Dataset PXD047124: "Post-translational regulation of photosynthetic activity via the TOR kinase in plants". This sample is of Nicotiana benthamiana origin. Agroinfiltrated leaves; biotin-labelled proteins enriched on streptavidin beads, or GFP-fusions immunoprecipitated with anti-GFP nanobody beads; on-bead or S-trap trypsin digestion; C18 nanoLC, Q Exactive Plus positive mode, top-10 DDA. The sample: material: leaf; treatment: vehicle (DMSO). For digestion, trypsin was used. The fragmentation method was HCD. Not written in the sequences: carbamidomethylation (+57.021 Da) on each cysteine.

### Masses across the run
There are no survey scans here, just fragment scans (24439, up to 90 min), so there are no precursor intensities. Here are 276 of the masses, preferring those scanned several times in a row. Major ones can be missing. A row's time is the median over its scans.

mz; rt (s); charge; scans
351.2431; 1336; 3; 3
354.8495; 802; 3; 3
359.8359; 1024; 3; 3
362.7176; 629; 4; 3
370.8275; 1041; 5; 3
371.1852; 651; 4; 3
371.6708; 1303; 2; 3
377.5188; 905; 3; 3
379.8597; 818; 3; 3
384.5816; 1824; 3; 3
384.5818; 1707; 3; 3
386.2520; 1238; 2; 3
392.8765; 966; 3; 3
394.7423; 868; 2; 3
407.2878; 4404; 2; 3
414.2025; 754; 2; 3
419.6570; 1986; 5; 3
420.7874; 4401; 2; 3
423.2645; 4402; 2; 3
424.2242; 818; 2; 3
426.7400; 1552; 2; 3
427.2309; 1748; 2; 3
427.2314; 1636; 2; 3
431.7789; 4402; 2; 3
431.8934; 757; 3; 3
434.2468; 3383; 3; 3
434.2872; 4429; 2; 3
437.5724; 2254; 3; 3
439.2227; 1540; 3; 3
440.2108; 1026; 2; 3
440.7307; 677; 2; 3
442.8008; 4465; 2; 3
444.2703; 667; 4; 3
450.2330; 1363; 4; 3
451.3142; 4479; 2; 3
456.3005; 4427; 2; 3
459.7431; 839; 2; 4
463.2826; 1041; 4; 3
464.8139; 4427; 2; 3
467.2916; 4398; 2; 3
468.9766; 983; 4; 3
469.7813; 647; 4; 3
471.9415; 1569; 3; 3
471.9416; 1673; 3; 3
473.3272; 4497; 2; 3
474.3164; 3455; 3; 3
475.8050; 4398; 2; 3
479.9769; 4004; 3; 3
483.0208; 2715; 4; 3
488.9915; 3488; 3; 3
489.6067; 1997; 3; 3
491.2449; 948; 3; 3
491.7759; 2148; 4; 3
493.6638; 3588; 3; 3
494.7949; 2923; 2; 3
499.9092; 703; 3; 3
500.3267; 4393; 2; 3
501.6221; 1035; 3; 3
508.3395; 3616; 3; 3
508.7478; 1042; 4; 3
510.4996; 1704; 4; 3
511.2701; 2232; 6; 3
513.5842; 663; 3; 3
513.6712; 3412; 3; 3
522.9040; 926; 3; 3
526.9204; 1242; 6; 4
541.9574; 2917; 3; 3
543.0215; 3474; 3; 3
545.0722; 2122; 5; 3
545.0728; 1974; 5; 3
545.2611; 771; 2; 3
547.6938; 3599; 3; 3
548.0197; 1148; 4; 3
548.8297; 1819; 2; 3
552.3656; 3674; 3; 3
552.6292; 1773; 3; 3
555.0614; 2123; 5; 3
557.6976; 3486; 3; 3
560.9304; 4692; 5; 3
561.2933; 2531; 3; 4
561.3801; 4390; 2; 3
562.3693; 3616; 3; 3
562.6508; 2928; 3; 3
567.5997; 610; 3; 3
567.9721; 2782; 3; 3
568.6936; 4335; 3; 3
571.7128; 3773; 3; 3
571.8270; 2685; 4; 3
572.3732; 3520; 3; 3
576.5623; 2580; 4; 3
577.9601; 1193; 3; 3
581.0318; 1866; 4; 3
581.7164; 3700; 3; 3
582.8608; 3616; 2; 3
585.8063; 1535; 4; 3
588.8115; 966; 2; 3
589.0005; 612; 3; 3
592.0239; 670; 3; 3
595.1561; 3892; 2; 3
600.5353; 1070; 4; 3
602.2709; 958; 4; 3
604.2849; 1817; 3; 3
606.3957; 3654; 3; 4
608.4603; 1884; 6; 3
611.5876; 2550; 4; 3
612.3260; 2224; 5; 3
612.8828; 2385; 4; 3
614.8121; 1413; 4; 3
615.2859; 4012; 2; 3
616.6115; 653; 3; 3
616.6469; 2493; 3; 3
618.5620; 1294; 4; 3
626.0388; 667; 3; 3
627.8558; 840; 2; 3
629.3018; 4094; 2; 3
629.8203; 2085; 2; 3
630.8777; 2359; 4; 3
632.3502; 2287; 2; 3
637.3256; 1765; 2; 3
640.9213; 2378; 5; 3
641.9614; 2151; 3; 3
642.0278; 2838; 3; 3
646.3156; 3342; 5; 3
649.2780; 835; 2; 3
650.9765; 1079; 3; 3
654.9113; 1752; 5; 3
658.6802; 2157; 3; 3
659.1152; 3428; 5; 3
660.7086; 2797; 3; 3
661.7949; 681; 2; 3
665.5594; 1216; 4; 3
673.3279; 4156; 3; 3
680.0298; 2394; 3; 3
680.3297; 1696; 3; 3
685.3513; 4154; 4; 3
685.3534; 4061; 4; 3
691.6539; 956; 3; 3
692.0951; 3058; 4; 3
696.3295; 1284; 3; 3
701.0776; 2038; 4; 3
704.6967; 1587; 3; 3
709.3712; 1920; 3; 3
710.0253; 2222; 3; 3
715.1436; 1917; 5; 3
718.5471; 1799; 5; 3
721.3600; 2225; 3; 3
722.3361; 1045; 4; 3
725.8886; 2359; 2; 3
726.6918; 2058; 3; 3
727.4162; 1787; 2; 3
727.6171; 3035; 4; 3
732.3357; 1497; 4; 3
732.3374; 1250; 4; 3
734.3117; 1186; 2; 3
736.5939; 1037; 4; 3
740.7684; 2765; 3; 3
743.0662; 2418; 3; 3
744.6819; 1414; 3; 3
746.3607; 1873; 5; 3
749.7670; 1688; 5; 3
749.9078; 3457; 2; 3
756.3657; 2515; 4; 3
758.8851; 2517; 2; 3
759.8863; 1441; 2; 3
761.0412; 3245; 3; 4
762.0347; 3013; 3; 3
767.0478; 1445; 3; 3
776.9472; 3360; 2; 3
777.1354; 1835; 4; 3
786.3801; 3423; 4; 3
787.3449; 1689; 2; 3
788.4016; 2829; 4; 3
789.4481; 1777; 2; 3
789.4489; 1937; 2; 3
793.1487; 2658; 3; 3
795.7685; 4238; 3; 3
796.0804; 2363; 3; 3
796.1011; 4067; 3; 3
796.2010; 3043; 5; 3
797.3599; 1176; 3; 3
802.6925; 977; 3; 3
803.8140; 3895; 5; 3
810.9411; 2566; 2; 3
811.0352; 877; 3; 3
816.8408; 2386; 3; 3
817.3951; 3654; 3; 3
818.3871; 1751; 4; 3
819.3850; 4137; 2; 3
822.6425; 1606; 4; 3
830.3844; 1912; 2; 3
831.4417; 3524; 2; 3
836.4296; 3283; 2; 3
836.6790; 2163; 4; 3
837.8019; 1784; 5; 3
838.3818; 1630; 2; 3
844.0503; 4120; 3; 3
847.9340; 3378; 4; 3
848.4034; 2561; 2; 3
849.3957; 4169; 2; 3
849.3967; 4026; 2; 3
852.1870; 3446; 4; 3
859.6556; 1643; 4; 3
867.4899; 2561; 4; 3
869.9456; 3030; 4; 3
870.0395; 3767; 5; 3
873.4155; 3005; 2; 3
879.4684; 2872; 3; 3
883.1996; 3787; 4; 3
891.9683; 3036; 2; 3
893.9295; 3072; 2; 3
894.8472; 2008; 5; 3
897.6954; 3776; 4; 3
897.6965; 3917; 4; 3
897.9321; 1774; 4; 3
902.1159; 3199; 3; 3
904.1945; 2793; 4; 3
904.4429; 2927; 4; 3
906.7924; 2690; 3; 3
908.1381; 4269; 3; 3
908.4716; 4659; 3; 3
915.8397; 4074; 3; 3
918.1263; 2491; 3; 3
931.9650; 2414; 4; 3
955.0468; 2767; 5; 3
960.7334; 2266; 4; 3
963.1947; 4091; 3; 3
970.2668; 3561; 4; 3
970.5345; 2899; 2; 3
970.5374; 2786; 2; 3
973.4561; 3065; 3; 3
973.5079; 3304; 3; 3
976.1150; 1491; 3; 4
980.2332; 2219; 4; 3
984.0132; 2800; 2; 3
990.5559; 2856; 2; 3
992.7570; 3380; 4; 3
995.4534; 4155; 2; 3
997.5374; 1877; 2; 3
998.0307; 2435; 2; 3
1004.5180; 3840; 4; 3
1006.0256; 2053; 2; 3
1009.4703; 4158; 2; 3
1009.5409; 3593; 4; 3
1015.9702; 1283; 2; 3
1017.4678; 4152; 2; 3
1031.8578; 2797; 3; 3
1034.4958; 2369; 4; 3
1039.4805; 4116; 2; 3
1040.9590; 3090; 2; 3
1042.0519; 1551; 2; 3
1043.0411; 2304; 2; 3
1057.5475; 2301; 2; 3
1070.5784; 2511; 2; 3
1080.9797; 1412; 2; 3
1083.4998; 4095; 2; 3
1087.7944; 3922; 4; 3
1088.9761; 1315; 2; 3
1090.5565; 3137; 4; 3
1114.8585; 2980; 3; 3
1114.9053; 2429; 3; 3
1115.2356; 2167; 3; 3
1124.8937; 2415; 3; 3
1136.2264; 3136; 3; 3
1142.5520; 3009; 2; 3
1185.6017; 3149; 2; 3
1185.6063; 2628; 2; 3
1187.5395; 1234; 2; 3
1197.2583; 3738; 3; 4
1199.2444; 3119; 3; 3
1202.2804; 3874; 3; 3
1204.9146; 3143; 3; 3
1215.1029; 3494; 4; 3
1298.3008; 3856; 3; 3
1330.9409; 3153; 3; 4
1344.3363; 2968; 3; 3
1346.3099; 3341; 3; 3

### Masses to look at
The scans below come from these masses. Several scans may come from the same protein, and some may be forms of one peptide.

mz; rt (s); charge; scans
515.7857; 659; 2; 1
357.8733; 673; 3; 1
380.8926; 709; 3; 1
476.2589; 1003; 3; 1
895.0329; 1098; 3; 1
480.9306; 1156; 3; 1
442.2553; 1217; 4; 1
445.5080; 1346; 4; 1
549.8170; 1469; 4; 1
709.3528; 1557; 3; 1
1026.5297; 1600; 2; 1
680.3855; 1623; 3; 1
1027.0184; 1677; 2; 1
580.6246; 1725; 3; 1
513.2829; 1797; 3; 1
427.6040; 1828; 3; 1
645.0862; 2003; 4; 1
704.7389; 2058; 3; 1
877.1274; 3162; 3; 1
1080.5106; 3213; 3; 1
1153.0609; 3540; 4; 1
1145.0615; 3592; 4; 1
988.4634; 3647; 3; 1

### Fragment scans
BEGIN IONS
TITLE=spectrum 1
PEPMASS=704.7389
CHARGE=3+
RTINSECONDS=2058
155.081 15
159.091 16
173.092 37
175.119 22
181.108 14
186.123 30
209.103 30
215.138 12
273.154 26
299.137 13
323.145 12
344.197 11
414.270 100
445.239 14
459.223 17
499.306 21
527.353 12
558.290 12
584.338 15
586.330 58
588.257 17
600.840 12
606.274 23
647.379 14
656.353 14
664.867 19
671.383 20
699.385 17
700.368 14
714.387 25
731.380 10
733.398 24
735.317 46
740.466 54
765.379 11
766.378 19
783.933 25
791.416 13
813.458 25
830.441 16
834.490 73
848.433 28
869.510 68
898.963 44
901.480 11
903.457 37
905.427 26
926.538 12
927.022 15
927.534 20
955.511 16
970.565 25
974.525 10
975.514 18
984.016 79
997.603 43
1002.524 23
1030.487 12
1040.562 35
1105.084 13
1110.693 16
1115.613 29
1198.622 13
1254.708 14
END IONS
Interpreted peaks:
414.270,y4
834.490,y16++
869.510,y9
740.466,y8
997.603,y10
173.092,b2
903.457,b9
1115.613,b11
273.154,int. SGK
970.565,y19++
1002.524,b10
499.306,y10++
459.223,int. PFVD
1110.693,y11
155.081,b2-H2O
647.379,y19+++
445.239,b5
299.137,b4-H2O
527.353,y5
558.290,int. PFVDV
344.197,int. PFV
974.525,a10
Proposed sequence: TASGKPFVDVLKEGGVLPGIK 99%
From: Fructose-bisphosphate aldolase (LOC104236811, A0A1U7XHJ7, Nicotiana sylvestris)

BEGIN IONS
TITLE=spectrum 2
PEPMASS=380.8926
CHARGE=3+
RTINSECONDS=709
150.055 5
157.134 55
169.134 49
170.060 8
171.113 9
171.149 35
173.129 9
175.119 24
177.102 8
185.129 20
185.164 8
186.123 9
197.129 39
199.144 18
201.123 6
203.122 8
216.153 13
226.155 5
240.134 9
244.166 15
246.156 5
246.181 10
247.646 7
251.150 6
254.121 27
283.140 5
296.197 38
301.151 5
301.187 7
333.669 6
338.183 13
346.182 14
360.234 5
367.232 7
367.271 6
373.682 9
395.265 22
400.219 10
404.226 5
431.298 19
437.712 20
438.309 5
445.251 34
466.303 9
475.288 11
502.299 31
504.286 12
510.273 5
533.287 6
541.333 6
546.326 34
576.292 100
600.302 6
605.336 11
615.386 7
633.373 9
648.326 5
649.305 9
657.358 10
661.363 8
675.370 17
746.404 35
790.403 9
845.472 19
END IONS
Interpreted peaks:
169.134,a2
197.129,b2
296.197,b3
746.404,y7
546.326,y5
395.265,b4
431.298,y4
845.472,y8
675.370,y6
216.153,y4++
246.181,y2
657.358,y6-H2O
400.219,int. DGKV
466.303,b5
367.271,a4
301.151,int. DGK
438.309,a5
Proposed sequence: PVVVAEDGKVK 99%
From: Adenosine kinase (LOC104230519, A0A1U7X455, Nicotiana sylvestris)

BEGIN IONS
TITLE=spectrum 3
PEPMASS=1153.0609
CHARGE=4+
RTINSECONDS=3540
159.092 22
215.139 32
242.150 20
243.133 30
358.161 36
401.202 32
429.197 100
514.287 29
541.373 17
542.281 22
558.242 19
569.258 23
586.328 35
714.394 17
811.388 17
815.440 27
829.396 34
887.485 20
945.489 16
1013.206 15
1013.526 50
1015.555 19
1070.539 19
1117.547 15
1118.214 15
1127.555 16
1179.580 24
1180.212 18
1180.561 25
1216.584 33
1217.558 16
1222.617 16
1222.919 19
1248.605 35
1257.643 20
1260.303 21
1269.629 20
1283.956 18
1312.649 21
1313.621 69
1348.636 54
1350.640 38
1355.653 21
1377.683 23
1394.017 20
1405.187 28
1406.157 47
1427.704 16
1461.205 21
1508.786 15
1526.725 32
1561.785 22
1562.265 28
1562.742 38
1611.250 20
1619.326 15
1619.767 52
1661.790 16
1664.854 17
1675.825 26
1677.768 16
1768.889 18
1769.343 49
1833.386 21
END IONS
Interpreted peaks:
429.197,b4
1348.636,y23++
1619.767,y28++
1769.343,y30++
358.161,b3
1248.605,y21++
829.396,b8
215.139,a2
401.202,a4
1526.725,y26++
243.133,b2
514.287,a5
1405.187,y24++
1562.265,y27++
815.440,y7
542.281,b5
159.092,imm. W
1833.386,y31++
242.150,int. IQ
1611.250,b28++
887.485,y15++
1015.555,y9
1070.539,b10
1283.956,y33+++
811.388,b8-H2O
541.373,y5
Proposed sequence: IEDAIESAIQWLDAN[+0.9840]QLAESDEFEDKMKELESICNPIIAK picked at isotope +2 75%; IEDAIESAIQWLDANQ[+0.9840]LAESDEFEDKMKELESICNPIIAK picked at isotope +2 15%
From: HSP70 (HSP70, A0A1W5XFS7, Nicotiana benthamiana)

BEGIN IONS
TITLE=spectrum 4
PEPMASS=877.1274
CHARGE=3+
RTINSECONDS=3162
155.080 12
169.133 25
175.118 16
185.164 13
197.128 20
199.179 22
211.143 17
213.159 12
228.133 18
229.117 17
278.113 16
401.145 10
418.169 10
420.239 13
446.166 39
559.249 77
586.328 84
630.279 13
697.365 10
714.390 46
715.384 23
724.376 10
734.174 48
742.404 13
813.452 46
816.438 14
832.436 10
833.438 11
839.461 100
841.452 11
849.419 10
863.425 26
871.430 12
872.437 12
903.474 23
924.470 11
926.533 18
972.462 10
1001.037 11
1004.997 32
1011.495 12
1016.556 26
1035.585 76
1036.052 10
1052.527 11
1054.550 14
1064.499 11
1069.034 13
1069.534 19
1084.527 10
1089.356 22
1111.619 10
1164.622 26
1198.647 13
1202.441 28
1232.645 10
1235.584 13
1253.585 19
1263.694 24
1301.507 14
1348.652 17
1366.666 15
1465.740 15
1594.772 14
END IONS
Interpreted peaks:
839.461,y7
559.249,b5
1035.585,y9
446.166,b4
1164.622,y10
1263.694,y11
1253.585,b12
1348.652,b13-H2O
1465.740,b14
1366.666,b13
1594.772,b15
630.279,b6
742.404,y6
1235.584,b12-H2O
420.239,y7++
1011.495,b10-H2O
871.430,prec-NH3+++
1036.052,y19++
972.462,b9
418.169,a4
724.376,b14-H2O++
Proposed sequence: [-17.0265]-QGYNLATQLGHSIVEPVPSLFTFK 90%
From: Uncharacterized protein LOC107807918 (LOC107807918, A0A1S4BG67, Nicotiana tabacum)

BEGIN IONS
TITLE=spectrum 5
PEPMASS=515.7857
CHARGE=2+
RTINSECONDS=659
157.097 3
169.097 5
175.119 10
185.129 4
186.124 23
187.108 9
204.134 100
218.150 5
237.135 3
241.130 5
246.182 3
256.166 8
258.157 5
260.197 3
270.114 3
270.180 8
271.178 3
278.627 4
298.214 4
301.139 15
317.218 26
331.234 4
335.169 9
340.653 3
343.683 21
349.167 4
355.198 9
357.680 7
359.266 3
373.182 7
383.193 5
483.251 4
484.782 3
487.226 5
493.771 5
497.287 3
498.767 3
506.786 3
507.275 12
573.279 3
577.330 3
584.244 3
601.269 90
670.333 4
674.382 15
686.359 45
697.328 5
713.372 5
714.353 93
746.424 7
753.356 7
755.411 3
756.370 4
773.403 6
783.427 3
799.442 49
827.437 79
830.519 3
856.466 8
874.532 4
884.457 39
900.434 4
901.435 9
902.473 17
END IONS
Interpreted peaks:
204.134,y2
714.353,b6
601.269,b5
827.437,b7
799.442,a7
686.359,a6
884.457,b8
317.218,y3
186.124,y2-H2O
301.139,b5++
507.275,prec-NH3++
187.108,y2-NH3
856.466,a8
373.182,b3
357.680,b6++
241.130,b2-NH3
697.328,b6-NH3
487.226,b4
258.157,b2
349.167,b6-NH3++
584.244,b5-NH3
755.411,y7-H2O
Proposed sequence: TRDNNLLGK 99%
From: HSP70 (HSP70, A0A1W5XFS7, Nicotiana benthamiana)

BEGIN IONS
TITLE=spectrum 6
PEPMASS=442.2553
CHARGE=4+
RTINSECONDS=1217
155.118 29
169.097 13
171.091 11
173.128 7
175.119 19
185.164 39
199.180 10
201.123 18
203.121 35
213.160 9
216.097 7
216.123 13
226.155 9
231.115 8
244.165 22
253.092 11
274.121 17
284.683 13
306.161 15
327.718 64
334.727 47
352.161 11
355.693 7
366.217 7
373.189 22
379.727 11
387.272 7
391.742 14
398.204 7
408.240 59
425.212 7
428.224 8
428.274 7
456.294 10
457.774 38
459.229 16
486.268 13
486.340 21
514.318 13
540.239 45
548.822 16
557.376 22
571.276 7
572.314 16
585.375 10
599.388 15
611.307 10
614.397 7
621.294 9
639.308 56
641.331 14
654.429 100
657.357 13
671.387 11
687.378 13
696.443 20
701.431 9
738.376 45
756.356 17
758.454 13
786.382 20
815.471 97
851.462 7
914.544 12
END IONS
Interpreted peaks:
815.471,y8
408.240,y8++
639.308,b6
738.376,b7
540.239,b5
457.774,y9++
244.165,y2
758.454,y7
514.318,y10++
914.544,y9
379.727,y7++
352.161,int. VHD
701.431,y6
226.155,y2-H2O
621.294,b6-H2O
851.462,b8
425.212,b4
614.397,y5
Proposed sequence: STVHDVVLVGGSTRIPK picked at isotope +1 99%
From: a variant or close relative of HSP70 (HSP70, A0A1W5XFS7, Nicotiana benthamiana)

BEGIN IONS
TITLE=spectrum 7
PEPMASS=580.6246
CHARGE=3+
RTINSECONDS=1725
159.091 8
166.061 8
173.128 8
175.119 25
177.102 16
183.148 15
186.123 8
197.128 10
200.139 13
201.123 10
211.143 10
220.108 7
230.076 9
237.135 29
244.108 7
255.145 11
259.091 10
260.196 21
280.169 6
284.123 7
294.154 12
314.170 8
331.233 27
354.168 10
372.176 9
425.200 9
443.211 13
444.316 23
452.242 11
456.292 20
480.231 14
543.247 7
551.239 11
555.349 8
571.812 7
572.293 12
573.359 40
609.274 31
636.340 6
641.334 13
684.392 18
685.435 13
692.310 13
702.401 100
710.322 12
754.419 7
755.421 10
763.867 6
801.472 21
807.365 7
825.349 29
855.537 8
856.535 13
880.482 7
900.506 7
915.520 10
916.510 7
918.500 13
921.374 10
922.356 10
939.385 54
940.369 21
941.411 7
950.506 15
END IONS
Interpreted peaks:
702.401,y6
939.385,b8
573.359,y5
609.274,b5
237.135,b2
825.349,b7
331.233,y3
444.316,y4
801.472,y7
260.196,y2
684.392,y6-H2O
480.231,b4
692.310,b6-H2O
443.211,int. EEIA
294.154,b3
710.322,b6
452.242,a4
259.091,int. EE
921.374,b8-H2O
922.356,b8-NH3
372.176,int. EEI
230.076,int. DN
555.349,y5-H2O
314.170,int. EIA
159.091,imm. W
244.108,int. GW
Proposed sequence: VHGWETDNVEEIALK 99%
From: Adenosine kinase (LOC104230519, A0A1U7X455, Nicotiana sylvestris)

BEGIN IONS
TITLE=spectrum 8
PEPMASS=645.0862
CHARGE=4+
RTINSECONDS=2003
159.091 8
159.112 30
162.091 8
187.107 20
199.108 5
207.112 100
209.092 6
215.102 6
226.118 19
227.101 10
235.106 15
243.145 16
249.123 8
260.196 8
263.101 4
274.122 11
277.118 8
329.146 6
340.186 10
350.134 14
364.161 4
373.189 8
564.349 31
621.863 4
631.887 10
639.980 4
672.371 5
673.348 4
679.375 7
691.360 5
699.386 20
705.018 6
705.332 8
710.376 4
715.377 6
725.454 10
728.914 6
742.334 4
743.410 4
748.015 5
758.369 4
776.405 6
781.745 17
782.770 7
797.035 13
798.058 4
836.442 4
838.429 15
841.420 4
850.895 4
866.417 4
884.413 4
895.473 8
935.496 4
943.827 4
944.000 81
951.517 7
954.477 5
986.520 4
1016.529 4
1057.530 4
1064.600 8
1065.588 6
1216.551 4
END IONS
Interpreted peaks:
207.112,a2
944.000,y19++
564.349,y12++
187.107,int. DV-CO
781.745,y23+++
243.145,int. NK
235.106,b2
350.134,b3
895.473,y18++
277.118,int. FE
260.196,y2
249.123,int. FE-CO
679.375,y14++
215.102,int. DV
728.914,y15++
329.146,int. DVN
672.371,y20+++
710.376,y21+++
935.496,y19-NH3++
621.863,y13++
263.101,int. FD
743.410,y22+++
Proposed sequence: SFDVNKPGFEVDDIRGGVAGGSILK 90%
From: protein-synthesizing GTPase (LOC104231338, A0A1U7X6U9, Nicotiana sylvestris)

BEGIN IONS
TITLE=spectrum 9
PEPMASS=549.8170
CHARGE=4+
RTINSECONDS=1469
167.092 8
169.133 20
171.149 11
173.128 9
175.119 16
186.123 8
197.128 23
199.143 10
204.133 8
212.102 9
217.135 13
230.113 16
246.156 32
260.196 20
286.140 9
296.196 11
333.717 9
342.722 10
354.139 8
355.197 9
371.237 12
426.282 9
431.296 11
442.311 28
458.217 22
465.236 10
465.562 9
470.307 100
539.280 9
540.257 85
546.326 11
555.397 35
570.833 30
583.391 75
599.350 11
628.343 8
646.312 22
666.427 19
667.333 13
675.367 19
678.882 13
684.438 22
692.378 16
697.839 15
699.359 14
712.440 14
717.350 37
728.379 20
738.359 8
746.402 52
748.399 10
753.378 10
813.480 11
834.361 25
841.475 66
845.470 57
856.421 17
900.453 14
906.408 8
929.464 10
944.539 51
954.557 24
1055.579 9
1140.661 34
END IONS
Interpreted peaks:
470.307,b4
583.391,b5
845.470,y8
746.402,y7
944.539,y9
555.397,a5
1140.661,y11
570.833,y11++
442.311,a4
197.128,int. PV
684.438,b6
169.133,int. PV-CO
666.427,b6-H2O
675.367,y6
230.113,int. TQ
692.378,y14++
371.237,b3
431.296,y4
546.326,y5
296.196,int. PVV
171.149,int. VV-CO
342.722,b6++
199.143,int. VV
1055.579,b10
212.102,int. TQ-H2O
333.717,b6-H2O++
628.343,y12++
186.123,b3++
Proposed sequence: RITVITQGADPVVVAEDGKVK picked at isotope +1 99%
From: Adenosine kinase (LOC104230519, A0A1U7X455, Nicotiana sylvestris)

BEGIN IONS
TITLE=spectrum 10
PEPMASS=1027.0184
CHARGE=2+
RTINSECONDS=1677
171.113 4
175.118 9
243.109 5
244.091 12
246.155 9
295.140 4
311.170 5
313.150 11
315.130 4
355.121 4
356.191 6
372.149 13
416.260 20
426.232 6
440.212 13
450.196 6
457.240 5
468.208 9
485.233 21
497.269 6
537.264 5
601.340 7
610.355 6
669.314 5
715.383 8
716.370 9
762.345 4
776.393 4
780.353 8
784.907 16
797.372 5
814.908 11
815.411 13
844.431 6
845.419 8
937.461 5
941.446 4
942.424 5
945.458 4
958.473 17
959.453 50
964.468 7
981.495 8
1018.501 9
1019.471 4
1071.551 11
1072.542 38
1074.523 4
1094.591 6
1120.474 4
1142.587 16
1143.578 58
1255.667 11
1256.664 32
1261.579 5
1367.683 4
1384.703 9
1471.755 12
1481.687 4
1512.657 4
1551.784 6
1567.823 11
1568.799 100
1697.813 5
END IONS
Interpreted peaks:
1568.799,y15
1143.578,y11
959.453,y9
1072.542,y10
1256.664,y12
485.233,b5
416.260,y4
784.907,y15++
372.149,int. GANE
1471.755,y14
244.091,int. NE
313.150,int. PSQ
468.208,b5-NH3
1384.703,y13
1018.501,prec-NH3++
175.118,y1
716.370,y7
246.155,y2
981.495,b10
845.419,y8
780.353,b8-NH3
601.340,y6
964.468,b10-NH3
497.269,int. PSQLA
356.191,b4
426.232,int. PSQL
1094.591,b11
1551.784,y15-NH3
610.355,int. PSQLAI
457.240,a5
243.109,int. GAN
942.424,y9-NH3
669.314,b7
1697.813,y16
797.372,b8
1367.683,y13-NH3
171.113,b2
295.140,int. PSQ-H2O
776.393,y15-NH3++
315.130,int. ANE
941.446,y9-H2O
Proposed sequence: IGANEPSQLAINEN[+0.9840]ANGLAR 50%; IGANEPSQLAINENAN[+0.9840]GLAR 25%; IGANEPSQLAIN[+0.9840]ENANGLAR 25%
Same sequence; the site is what is uncertain.
From: Fructose-bisphosphate aldolase (LOC104236811, A0A1U7XHJ7, Nicotiana sylvestris)

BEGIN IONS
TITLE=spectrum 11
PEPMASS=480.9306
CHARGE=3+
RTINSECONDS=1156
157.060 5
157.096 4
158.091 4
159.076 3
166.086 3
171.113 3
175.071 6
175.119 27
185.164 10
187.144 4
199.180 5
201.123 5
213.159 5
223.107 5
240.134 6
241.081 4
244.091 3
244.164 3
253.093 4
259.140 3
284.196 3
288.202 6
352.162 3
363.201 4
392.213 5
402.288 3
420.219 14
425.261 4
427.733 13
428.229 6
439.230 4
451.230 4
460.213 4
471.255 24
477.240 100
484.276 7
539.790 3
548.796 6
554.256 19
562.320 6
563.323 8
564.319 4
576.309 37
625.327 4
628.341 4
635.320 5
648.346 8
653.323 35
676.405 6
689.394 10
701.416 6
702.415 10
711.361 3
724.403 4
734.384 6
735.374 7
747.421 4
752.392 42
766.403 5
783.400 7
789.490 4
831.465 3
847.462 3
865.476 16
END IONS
Interpreted peaks:
477.240,y5
752.392,b7
576.309,y6
653.323,b6
175.119,y1
554.256,b5
865.476,b8
420.219,y4
689.394,y7
185.164,int. VL-CO
734.384,b7-H2O
213.159,int. VL
635.320,b6-H2O
363.201,y3
460.213,y5-NH3
625.327,a6
253.093,int. HD
439.230,b4
451.230,int. HDVV
157.096,int. VG
158.091,y1-NH3
847.462,b8-H2O
259.140,y2-NH3
352.162,int. HDV
Proposed sequence: STIHDVVLVGGSTR 99%
From: HSP70 (HSP70, A0A1W5XFS7, Nicotiana benthamiana)

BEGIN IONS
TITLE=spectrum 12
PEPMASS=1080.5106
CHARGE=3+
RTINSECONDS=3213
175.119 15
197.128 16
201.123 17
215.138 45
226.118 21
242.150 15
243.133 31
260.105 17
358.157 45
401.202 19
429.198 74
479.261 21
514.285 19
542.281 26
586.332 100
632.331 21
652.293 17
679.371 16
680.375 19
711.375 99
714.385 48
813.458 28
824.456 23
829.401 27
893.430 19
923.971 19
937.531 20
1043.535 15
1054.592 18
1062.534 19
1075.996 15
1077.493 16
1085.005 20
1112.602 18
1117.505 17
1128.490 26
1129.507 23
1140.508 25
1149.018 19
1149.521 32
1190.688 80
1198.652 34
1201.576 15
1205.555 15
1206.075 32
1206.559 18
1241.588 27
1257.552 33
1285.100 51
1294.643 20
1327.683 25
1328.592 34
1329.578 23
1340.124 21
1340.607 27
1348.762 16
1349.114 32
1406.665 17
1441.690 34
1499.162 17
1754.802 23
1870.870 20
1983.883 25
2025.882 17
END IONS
Interpreted peaks:
429.198,b4
215.138,a2
358.157,b3
1328.592,y11
1257.552,y10
1149.521,y19++ 13C
1349.114,y23++
243.133,b2
829.401,b8
1340.607,y23-NH3++
1128.490,y9
542.281,b5
1140.508,y19-NH3++
1754.802,y15
1340.124,y23-H2O++
1085.005,y18++
514.285,a5
1149.018,y19++
401.202,a4
1205.555,y20++
1075.996,y18-H2O++
Proposed sequence: IEDAIESAIQWLDANQLAESDEFEDKMK picked at isotope +1 80%; IEDAIESAIQWLDAN[+0.9840]QLAESDEFEDKMK 5%
The extra dalton could be deamidation or an isotope peak.
From: HSP70 (HSP70, A0A1W5XFS7, Nicotiana benthamiana)

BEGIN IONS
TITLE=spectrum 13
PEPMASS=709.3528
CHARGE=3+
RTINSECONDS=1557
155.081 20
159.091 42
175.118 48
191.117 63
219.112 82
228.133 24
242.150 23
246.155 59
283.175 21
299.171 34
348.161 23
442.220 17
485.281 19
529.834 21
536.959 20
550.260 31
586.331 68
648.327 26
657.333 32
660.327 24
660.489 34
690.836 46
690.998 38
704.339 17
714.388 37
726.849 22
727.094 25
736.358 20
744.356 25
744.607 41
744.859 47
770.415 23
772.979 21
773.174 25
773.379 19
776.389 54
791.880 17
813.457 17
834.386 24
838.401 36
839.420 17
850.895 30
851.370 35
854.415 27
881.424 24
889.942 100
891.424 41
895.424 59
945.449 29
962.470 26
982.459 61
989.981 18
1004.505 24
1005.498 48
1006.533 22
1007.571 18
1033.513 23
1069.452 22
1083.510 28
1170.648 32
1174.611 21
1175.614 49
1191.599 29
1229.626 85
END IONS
Interpreted peaks:
889.942,y17++
1229.626,y12
219.112,b2
191.117,a2
776.389,y8
175.118,y1
159.091,imm. W
550.260,int. PVSEH
945.449,y9-NH3
648.327,y6
962.470,y9
881.424,y17-NH3++
660.327,y19+++
1033.513,y10
348.161,b3
989.981,y19++
791.880,y15++
704.339,b13++
Proposed sequence: FAEPVSEHPVAWGATATAER 90%
From: Protein MODIFIER OF SNC1 1 (LOC104215684, A0A1U7VNB1, Nicotiana sylvestris)

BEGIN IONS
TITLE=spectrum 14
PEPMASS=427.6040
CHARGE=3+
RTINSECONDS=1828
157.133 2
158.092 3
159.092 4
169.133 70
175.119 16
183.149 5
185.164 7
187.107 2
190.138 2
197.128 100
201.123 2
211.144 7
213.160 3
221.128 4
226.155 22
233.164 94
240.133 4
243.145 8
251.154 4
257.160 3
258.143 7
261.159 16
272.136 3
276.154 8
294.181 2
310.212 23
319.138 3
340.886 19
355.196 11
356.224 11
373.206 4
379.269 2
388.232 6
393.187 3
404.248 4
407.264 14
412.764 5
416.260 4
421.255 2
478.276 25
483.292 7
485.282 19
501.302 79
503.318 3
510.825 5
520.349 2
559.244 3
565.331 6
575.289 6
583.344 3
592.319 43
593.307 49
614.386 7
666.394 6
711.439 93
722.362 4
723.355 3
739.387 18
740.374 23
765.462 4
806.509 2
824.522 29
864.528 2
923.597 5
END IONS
Interpreted peaks:
197.128,int. PV
233.164,a2
711.439,y6
501.302,y4
169.133,int. PV-CO
824.522,y7
310.212,int. PVI
226.155,int. PK
340.886,y9+++
261.159,b2
407.264,int. PVIP
356.224,y6++
355.196,int. PKE
276.154,y2
483.292,y4-H2O
211.144,int. IP
614.386,y5
185.164,int. VI-CO
258.143,y2-H2O
565.331,int. PLPKE
412.764,y7++
510.825,y9++
923.597,y8
183.149,int. IP-CO
251.154,y4++
404.248,y3
213.160,int. VI
806.509,y7-H2O
520.349,int. PVIPL
Proposed sequence: LFPVIPLPKEK 99%
From: Adenosine kinase (LOC104230519, A0A1U7X455, Nicotiana sylvestris)

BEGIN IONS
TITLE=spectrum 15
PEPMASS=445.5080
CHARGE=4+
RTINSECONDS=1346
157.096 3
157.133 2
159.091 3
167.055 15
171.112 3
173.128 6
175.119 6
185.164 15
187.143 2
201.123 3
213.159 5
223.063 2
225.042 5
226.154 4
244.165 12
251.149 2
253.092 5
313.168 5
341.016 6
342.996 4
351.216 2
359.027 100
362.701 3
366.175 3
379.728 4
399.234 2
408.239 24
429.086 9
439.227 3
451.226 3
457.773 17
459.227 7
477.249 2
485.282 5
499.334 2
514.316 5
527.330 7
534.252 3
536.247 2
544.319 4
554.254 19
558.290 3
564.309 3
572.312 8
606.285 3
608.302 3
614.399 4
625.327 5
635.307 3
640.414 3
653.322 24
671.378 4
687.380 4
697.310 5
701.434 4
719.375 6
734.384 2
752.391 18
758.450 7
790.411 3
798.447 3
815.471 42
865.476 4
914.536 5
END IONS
Relative to scan 11, this peptide measures about 338.23 Da heavier. Shared peaks include that scan's b4, b5, b6, b7 and b8. Shifted by that mass: that scan's y3 to 701.434 (y6 here), y4 to 758.450 (y7 here), y5 to 815.471 (y8 here), y6 to 914.536 (y9 here).
Interpreted peaks:
815.471,y8
653.322,b6
408.239,y8++
554.254,b5
752.391,b7
457.773,y9++
185.164,int. VL-CO
244.165,y2
758.450,y7
914.536,y9
514.316,y10++
213.159,int. VL
253.092,int. HD
625.327,a6
379.728,y7++
226.154,y2-H2O
865.476,b8
701.434,y6
614.399,y5
635.307,b6-H2O
439.227,b4
366.175,int. IHD
157.096,int. VG
798.447,y8-NH3
451.226,int. HDVV
351.216,y6++
251.149,int. IH
536.247,b5-H2O
399.234,y8-H2O++
734.384,b7-H2O
Proposed sequence: STIHDVVLVGGSTRIPK 99%
From: HSP70 (HSP70, A0A1W5XFS7, Nicotiana benthamiana)

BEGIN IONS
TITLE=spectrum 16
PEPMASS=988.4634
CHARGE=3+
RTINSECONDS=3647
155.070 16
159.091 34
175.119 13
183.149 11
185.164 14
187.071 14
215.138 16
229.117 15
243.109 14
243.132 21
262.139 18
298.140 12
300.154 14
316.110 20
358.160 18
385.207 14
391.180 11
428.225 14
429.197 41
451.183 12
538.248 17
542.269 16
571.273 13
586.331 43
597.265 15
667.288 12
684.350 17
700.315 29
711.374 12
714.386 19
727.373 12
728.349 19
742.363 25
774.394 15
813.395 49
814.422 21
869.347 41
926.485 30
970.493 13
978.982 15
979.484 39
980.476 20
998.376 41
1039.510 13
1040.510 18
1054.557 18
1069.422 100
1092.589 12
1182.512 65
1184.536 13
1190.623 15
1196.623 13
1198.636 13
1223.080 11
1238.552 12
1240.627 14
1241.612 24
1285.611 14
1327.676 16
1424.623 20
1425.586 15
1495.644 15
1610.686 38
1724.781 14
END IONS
Interpreted peaks:
1069.422,y9
1182.512,y10
813.395,b8
869.347,y7
429.197,b4
998.376,y8
1610.686,y14
159.091,imm. W
926.485,b9
742.363,b7
243.132,b2
1424.623,y12
316.110,int. EDA
1054.557,b10
262.139,y2
358.160,b3
538.248,y4
215.138,a2
229.117,int. LD
1495.644,y13
385.207,int. AIEA
187.071,int. DA
300.154,int. DAI
1240.627,b11
243.109,int. NQ
428.225,int. IQW
667.288,y5
391.180,y3
Proposed sequence: IEDAIEAAIQWLDANQLAESDEFEDK 99%
From: a variant or close relative of HSP70 (HSP70, A0A1W5XFS7, Nicotiana benthamiana)

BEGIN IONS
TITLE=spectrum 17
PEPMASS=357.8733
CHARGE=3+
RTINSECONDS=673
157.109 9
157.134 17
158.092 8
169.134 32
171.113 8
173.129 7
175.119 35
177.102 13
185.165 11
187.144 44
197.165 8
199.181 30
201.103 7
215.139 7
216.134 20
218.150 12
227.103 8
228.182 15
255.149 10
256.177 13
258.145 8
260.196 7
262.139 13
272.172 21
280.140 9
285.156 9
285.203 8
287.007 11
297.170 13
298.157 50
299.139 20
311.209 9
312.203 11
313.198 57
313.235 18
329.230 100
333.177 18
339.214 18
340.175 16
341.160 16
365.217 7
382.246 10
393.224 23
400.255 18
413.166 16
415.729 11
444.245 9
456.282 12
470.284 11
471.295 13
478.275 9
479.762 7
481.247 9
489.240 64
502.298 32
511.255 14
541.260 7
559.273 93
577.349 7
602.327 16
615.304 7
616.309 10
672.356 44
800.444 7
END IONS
Interpreted peaks:
559.273,y5
672.356,y6
333.177,y3
400.255,b4
157.134,a2
413.166,int. PEAD
262.139,y2
382.246,b4-H2O
280.140,y5++
444.245,y8++
800.444,y7
479.762,y9++
541.260,y5-H2O
Proposed sequence: IASKLPEADK 99%
From: HSP70 (HSP70, A0A1W5XFS7, Nicotiana benthamiana)

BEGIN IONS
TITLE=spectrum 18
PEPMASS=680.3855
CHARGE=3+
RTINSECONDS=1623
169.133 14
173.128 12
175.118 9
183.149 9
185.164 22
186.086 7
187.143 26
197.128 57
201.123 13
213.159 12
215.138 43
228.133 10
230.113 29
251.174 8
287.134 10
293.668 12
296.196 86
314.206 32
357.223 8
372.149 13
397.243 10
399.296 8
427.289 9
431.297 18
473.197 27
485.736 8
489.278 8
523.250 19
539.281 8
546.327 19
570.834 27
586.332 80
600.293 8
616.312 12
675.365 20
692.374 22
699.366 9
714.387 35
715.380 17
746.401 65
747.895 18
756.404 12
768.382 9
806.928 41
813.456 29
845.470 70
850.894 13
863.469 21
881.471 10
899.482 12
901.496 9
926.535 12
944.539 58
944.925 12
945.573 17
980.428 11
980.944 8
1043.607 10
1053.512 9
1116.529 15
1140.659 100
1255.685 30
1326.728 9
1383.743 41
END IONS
Against scan 2, this peptide measures about 898.48 Da heavier. Shared peaks include scan 2's y4, y5, y6, y7 and y8.
Interpreted peaks:
1140.659,y11
296.196,b3-H2O
845.470,y8
746.401,y7
944.539,y9
197.128,b2-H2O
215.138,b2
1383.743,y14
806.928,y16++
314.206,b3
1255.685,y12
230.113,int. TQ
570.834,y11++
187.143,a2
185.164,int. VI-CO
692.374,y14++
863.469,y17++
675.365,y6
546.327,y5
747.895,y15-NH3++
431.297,y4
201.123,int. TV
372.149,int. QGAD
213.159,int. VI
756.404,y15++
899.482,b9
926.535,y9-H2O
173.128,int. TV-CO
1043.607,y10
287.134,int. TQG
881.471,b9-H2O
1326.728,y13
427.289,b4
399.296,a4
186.086,int. QG
Proposed sequence: ITVITQGADPVVVAEDGKVK 99%
From: Adenosine kinase (LOC104230519, A0A1U7X455, Nicotiana sylvestris)

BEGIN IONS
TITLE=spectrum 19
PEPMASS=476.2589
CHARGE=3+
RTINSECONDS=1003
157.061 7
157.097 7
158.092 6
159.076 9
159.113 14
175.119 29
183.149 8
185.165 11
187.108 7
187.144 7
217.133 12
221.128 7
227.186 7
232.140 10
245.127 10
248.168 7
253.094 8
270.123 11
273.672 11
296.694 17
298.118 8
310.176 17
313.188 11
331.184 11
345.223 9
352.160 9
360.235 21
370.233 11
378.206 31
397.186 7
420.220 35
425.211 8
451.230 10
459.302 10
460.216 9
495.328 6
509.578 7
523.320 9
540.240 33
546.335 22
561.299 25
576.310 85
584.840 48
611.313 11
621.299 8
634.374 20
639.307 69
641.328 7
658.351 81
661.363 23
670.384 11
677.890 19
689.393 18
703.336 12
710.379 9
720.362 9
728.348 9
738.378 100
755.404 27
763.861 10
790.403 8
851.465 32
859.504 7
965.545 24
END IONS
Interpreted peaks:
738.378,b7
576.310,y6
639.307,b6
420.220,y4
540.240,b5
851.465,b8
175.119,y1
661.363,y13-H2O++
689.393,y7
611.313,a6
451.230,int. VHDV
720.362,b7-H2O
710.379,a7
460.216,y5-NH3
352.160,int. VHD
621.299,b6-H2O
425.211,b4
253.094,int. HD
157.097,int. VG
158.092,y1-NH3
Proposed sequence: STVHDVVLVGGSTR 99%
From: a variant or close relative of HSP70 (HSP70, A0A1W5XFS7, Nicotiana benthamiana)
Likely also present: FPSKPLPPSEAVR, 3+, precursor 475.60. Ions: b2 245.127, y3 345.223, y5 561.299, y6 658.351, y7 755.404, y9 965.545

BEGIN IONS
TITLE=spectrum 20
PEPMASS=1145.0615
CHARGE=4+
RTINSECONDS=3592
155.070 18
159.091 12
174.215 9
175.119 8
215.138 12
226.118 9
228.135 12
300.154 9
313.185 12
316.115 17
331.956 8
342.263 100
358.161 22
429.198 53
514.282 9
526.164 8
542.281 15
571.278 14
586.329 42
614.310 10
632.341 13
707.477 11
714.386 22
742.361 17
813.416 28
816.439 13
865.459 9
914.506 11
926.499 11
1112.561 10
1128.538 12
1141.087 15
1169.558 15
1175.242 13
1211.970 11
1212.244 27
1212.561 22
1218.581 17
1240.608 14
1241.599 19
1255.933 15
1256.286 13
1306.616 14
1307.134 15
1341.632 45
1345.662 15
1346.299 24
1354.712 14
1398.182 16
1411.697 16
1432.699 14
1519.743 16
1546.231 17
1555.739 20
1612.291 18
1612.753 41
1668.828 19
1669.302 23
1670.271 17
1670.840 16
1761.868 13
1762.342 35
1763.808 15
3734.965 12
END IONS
Relative to scan 16, this peptide measures about 1613.85 Da heavier. Recurring here: that scan's b3, b4, b7, b9 and b11.
Interpreted peaks:
429.198,b4
1341.632,y23++
1612.753,y28++
1762.342,y30++
1346.299,b35+++
1669.302,y29++
358.161,b3
1241.599,y21++
1546.231,y27-H2O++
742.361,b7
316.115,int. EDA
1398.182,y24++
1519.743,y26++
542.281,b5
1354.712,y12-H2O
1240.608,b11
816.439,y14++
1175.242,y30+++
159.091,imm. W
215.138,a2
914.506,y8
926.499,b9
1112.561,y10-H2O
300.154,int. DAI
Proposed sequence: IEDAIEAAIQWLDAN[+0.9840]QLAESDEFEDKMKELESVCNPIIAK 65%; IEDAIEAAIQWLDANQLAESDEFEDKMKELESVCNPIIAK picked at isotope +1 15%; IEDAIEAAIQWLDANQ[+0.9840]LAESDEFEDKMKELESVCNPIIAK 10%
The extra dalton could be deamidation or an isotope peak.
From: a variant or close relative of HSP70 (HSP70, A0A1W5XFS7, Nicotiana benthamiana)

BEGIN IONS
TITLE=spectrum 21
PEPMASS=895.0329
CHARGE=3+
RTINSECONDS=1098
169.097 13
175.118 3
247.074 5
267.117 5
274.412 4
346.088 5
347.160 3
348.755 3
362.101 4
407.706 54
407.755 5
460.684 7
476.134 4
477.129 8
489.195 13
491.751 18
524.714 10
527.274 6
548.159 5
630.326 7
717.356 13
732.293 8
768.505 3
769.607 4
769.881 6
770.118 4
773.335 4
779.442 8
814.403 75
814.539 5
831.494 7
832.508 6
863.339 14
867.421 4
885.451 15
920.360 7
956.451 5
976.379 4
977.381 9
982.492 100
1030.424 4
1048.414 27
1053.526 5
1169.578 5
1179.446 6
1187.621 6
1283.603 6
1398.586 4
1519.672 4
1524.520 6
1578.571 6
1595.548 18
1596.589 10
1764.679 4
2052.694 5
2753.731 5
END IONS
Interpreted peaks:
982.492,y12
814.403,y10
407.706,y10++
491.751,y12++
885.451,y11
717.356,y9
169.097,int. AP
477.129,int. MDDD
630.326,y8
1283.603,y15
527.274,y13++
267.117,a2
346.088,int. DDD
247.074,int. DM
1053.526,y13
1398.586,y16
362.101,int. DMD
867.421,y11-H2O
Proposed sequence: MYQGAGGDMDGAMDDDAPAPSGGSGAGPK 90%
From: a variant or close relative of HSP70 (HSP70, A0A1W5XFS7, Nicotiana benthamiana)

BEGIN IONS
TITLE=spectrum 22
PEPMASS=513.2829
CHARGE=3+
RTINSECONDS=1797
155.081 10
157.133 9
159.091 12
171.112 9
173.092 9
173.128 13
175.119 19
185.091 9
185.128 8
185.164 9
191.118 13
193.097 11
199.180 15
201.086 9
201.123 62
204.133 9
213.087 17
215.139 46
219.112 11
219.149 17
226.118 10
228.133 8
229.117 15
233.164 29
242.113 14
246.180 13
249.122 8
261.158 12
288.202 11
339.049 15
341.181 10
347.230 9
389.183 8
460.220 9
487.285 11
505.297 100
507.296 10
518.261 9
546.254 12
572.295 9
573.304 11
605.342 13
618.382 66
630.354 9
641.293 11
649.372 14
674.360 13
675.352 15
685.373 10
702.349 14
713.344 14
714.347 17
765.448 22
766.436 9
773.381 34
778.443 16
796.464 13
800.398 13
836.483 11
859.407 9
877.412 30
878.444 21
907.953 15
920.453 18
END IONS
Interpreted peaks:
505.297,y5
618.382,y6
773.381,b7
765.448,y7
920.453,b8
702.349,b6
246.180,y2
836.483,y8
573.304,b5
487.285,y5-H2O
347.230,y3
389.183,b3
Proposed sequence: MKEIAEAFLGTTVK 99%
From: a variant or close relative of HSP70 (HSP70, A0A1W5XFS7, Nicotiana benthamiana)

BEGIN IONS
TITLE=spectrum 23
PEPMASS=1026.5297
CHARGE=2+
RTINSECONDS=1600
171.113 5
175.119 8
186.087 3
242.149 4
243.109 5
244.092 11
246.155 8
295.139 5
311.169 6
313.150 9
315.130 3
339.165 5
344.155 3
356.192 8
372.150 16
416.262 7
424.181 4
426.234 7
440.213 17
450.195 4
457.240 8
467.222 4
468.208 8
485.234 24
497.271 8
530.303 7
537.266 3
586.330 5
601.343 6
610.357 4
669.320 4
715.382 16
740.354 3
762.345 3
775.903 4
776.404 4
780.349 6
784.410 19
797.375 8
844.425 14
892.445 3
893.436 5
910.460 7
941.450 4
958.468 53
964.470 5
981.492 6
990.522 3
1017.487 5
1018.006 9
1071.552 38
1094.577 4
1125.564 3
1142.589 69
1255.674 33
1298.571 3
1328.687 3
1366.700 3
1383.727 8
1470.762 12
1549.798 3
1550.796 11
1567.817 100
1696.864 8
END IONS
Interpreted peaks:
1567.817,y15
1142.589,y11
958.468,y9
1071.552,y10
1255.674,y12
485.234,b5
784.410,y15++
372.150,int. GANE
715.382,y7
844.425,y8
1470.762,y14
244.092,int. NE
1550.796,y15-NH3
313.150,int. PSQ
1018.006,prec-NH3++
457.240,a5
468.208,b5-NH3
1383.727,y13
246.155,y2
497.271,int. PSQLA
1696.864,y16
356.192,b4
175.119,y1
797.375,b8
416.262,y4
530.303,y5
910.460,b9
426.234,int. PSQL
601.343,y6
981.492,b10
780.349,b8-NH3
171.113,b2
893.436,b9-NH3
339.165,b4-NH3
243.109,int. GAN
964.470,b10-NH3
295.139,int. PSQ-H2O
467.222,b5-H2O
242.149,b3
610.357,int. PSQLAI
941.450,y9-NH3
669.320,b7
1094.577,b11
776.404,y15-NH3++ 13C
775.903,y15-NH3++
1125.564,y11-NH3
1366.700,y13-NH3
1549.798,y15-H2O
315.130,int. ANE
892.445,b9-H2O
186.087,int. AN
Proposed sequence: IGANEPSQLAINENANGLAR 99%
From: Fructose-bisphosphate aldolase (LOC104236811, A0A1U7XHJ7, Nicotiana sylvestris)

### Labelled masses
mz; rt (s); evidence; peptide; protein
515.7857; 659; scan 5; TRDNNLLGK; HSP70
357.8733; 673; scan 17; IASKLPEADK; HSP70
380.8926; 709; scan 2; PVVVAEDGKVK; Adenosine kinase (A0A1U7X455)
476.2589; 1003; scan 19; STVHDVVLVGGSTR; a variant or close relative of HSP70
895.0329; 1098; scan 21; MYQGAGGDMDGAMDDDAPAPSGGSGAGPK; a variant or close relative of HSP70
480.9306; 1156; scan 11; STIHDVVLVGGSTR; HSP70
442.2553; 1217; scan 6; STVHDVVLVGGSTRIPK picked at isotope +1; a variant or close relative of HSP70
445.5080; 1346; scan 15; STIHDVVLVGGSTRIPK; HSP70
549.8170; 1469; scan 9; RITVITQGADPVVVAEDGKVK picked at isotope +1; Adenosine kinase (A0A1U7X455)
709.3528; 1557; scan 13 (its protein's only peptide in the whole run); FAEPVSEHPVAWGATATAER; Protein MODIFIER OF SNC1 1 (A0A1U7VNB1) (rests on one peptide)
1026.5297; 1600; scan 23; IGANEPSQLAINENANGLAR; Fructose-bisphosphate aldolase (A0A1U7XHJ7)
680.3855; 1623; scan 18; ITVITQGADPVVVAEDGKVK; Adenosine kinase (A0A1U7X455)
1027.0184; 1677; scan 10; IGANEPSQLAINEN[+0.9840]ANGLAR (site uncertain); Fructose-bisphosphate aldolase (A0A1U7XHJ7)
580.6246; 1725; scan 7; VHGWETDNVEEIALK; Adenosine kinase (A0A1U7X455)
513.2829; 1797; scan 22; MKEIAEAFLGTTVK; a variant or close relative of HSP70
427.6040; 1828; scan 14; LFPVIPLPKEK; Adenosine kinase (A0A1U7X455)
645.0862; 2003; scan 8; SFDVNKPGFEVDDIRGGVAGGSILK; protein-synthesizing GTPase (A0A1U7X6U9)
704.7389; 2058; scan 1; TASGKPFVDVLKEGGVLPGIK; Fructose-bisphosphate aldolase (A0A1U7XHJ7)
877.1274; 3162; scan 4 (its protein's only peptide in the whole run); [-17.0265]-QGYNLATQLGHSIVEPVPSLFTFK; Uncharacterized protein LOC107807918 (A0A1S4BG67) (rests on one peptide)
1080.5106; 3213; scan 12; IEDAIESAIQWLDANQLAESDEFEDKMK picked at isotope +1 (uncertain); HSP70
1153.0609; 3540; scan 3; IEDAIESAIQWLDAN[+0.9840]QLAESDEFEDKMKELESICNPIIAK picked at isotope +2 (uncertain); HSP70
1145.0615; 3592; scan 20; IEDAIEAAIQWLDAN[+0.9840]QLAESDEFEDKMKELESVCNPIIAK (uncertain); a variant or close relative of HSP70
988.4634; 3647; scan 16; IEDAIEAAIQWLDANQLAESDEFEDK; a variant or close relative of HSP70

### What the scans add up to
- Scans 1, 10 and 23: 2 peptides of Fructose-bisphosphate aldolase (LOC104236811, A0A1U7XHJ7, Nicotiana sylvestris). These scans cover residues 83-103 and 149-168 of its 358 residues.
- Scans 2, 7, 9, 14 and 18: 5 peptides of Adenosine kinase (LOC104230519, A0A1U7X455, Nicotiana sylvestris). These scans cover residues 228-242 and 255-286 of its 340 residues.
- Scans 3, 5, 6, 11, 12, 15, 16, 17, 19, 20, 21 and 22: 12 peptides of HSP70 (HSP70, A0A1W5XFS7, Nicotiana benthamiana) or of its close relatives.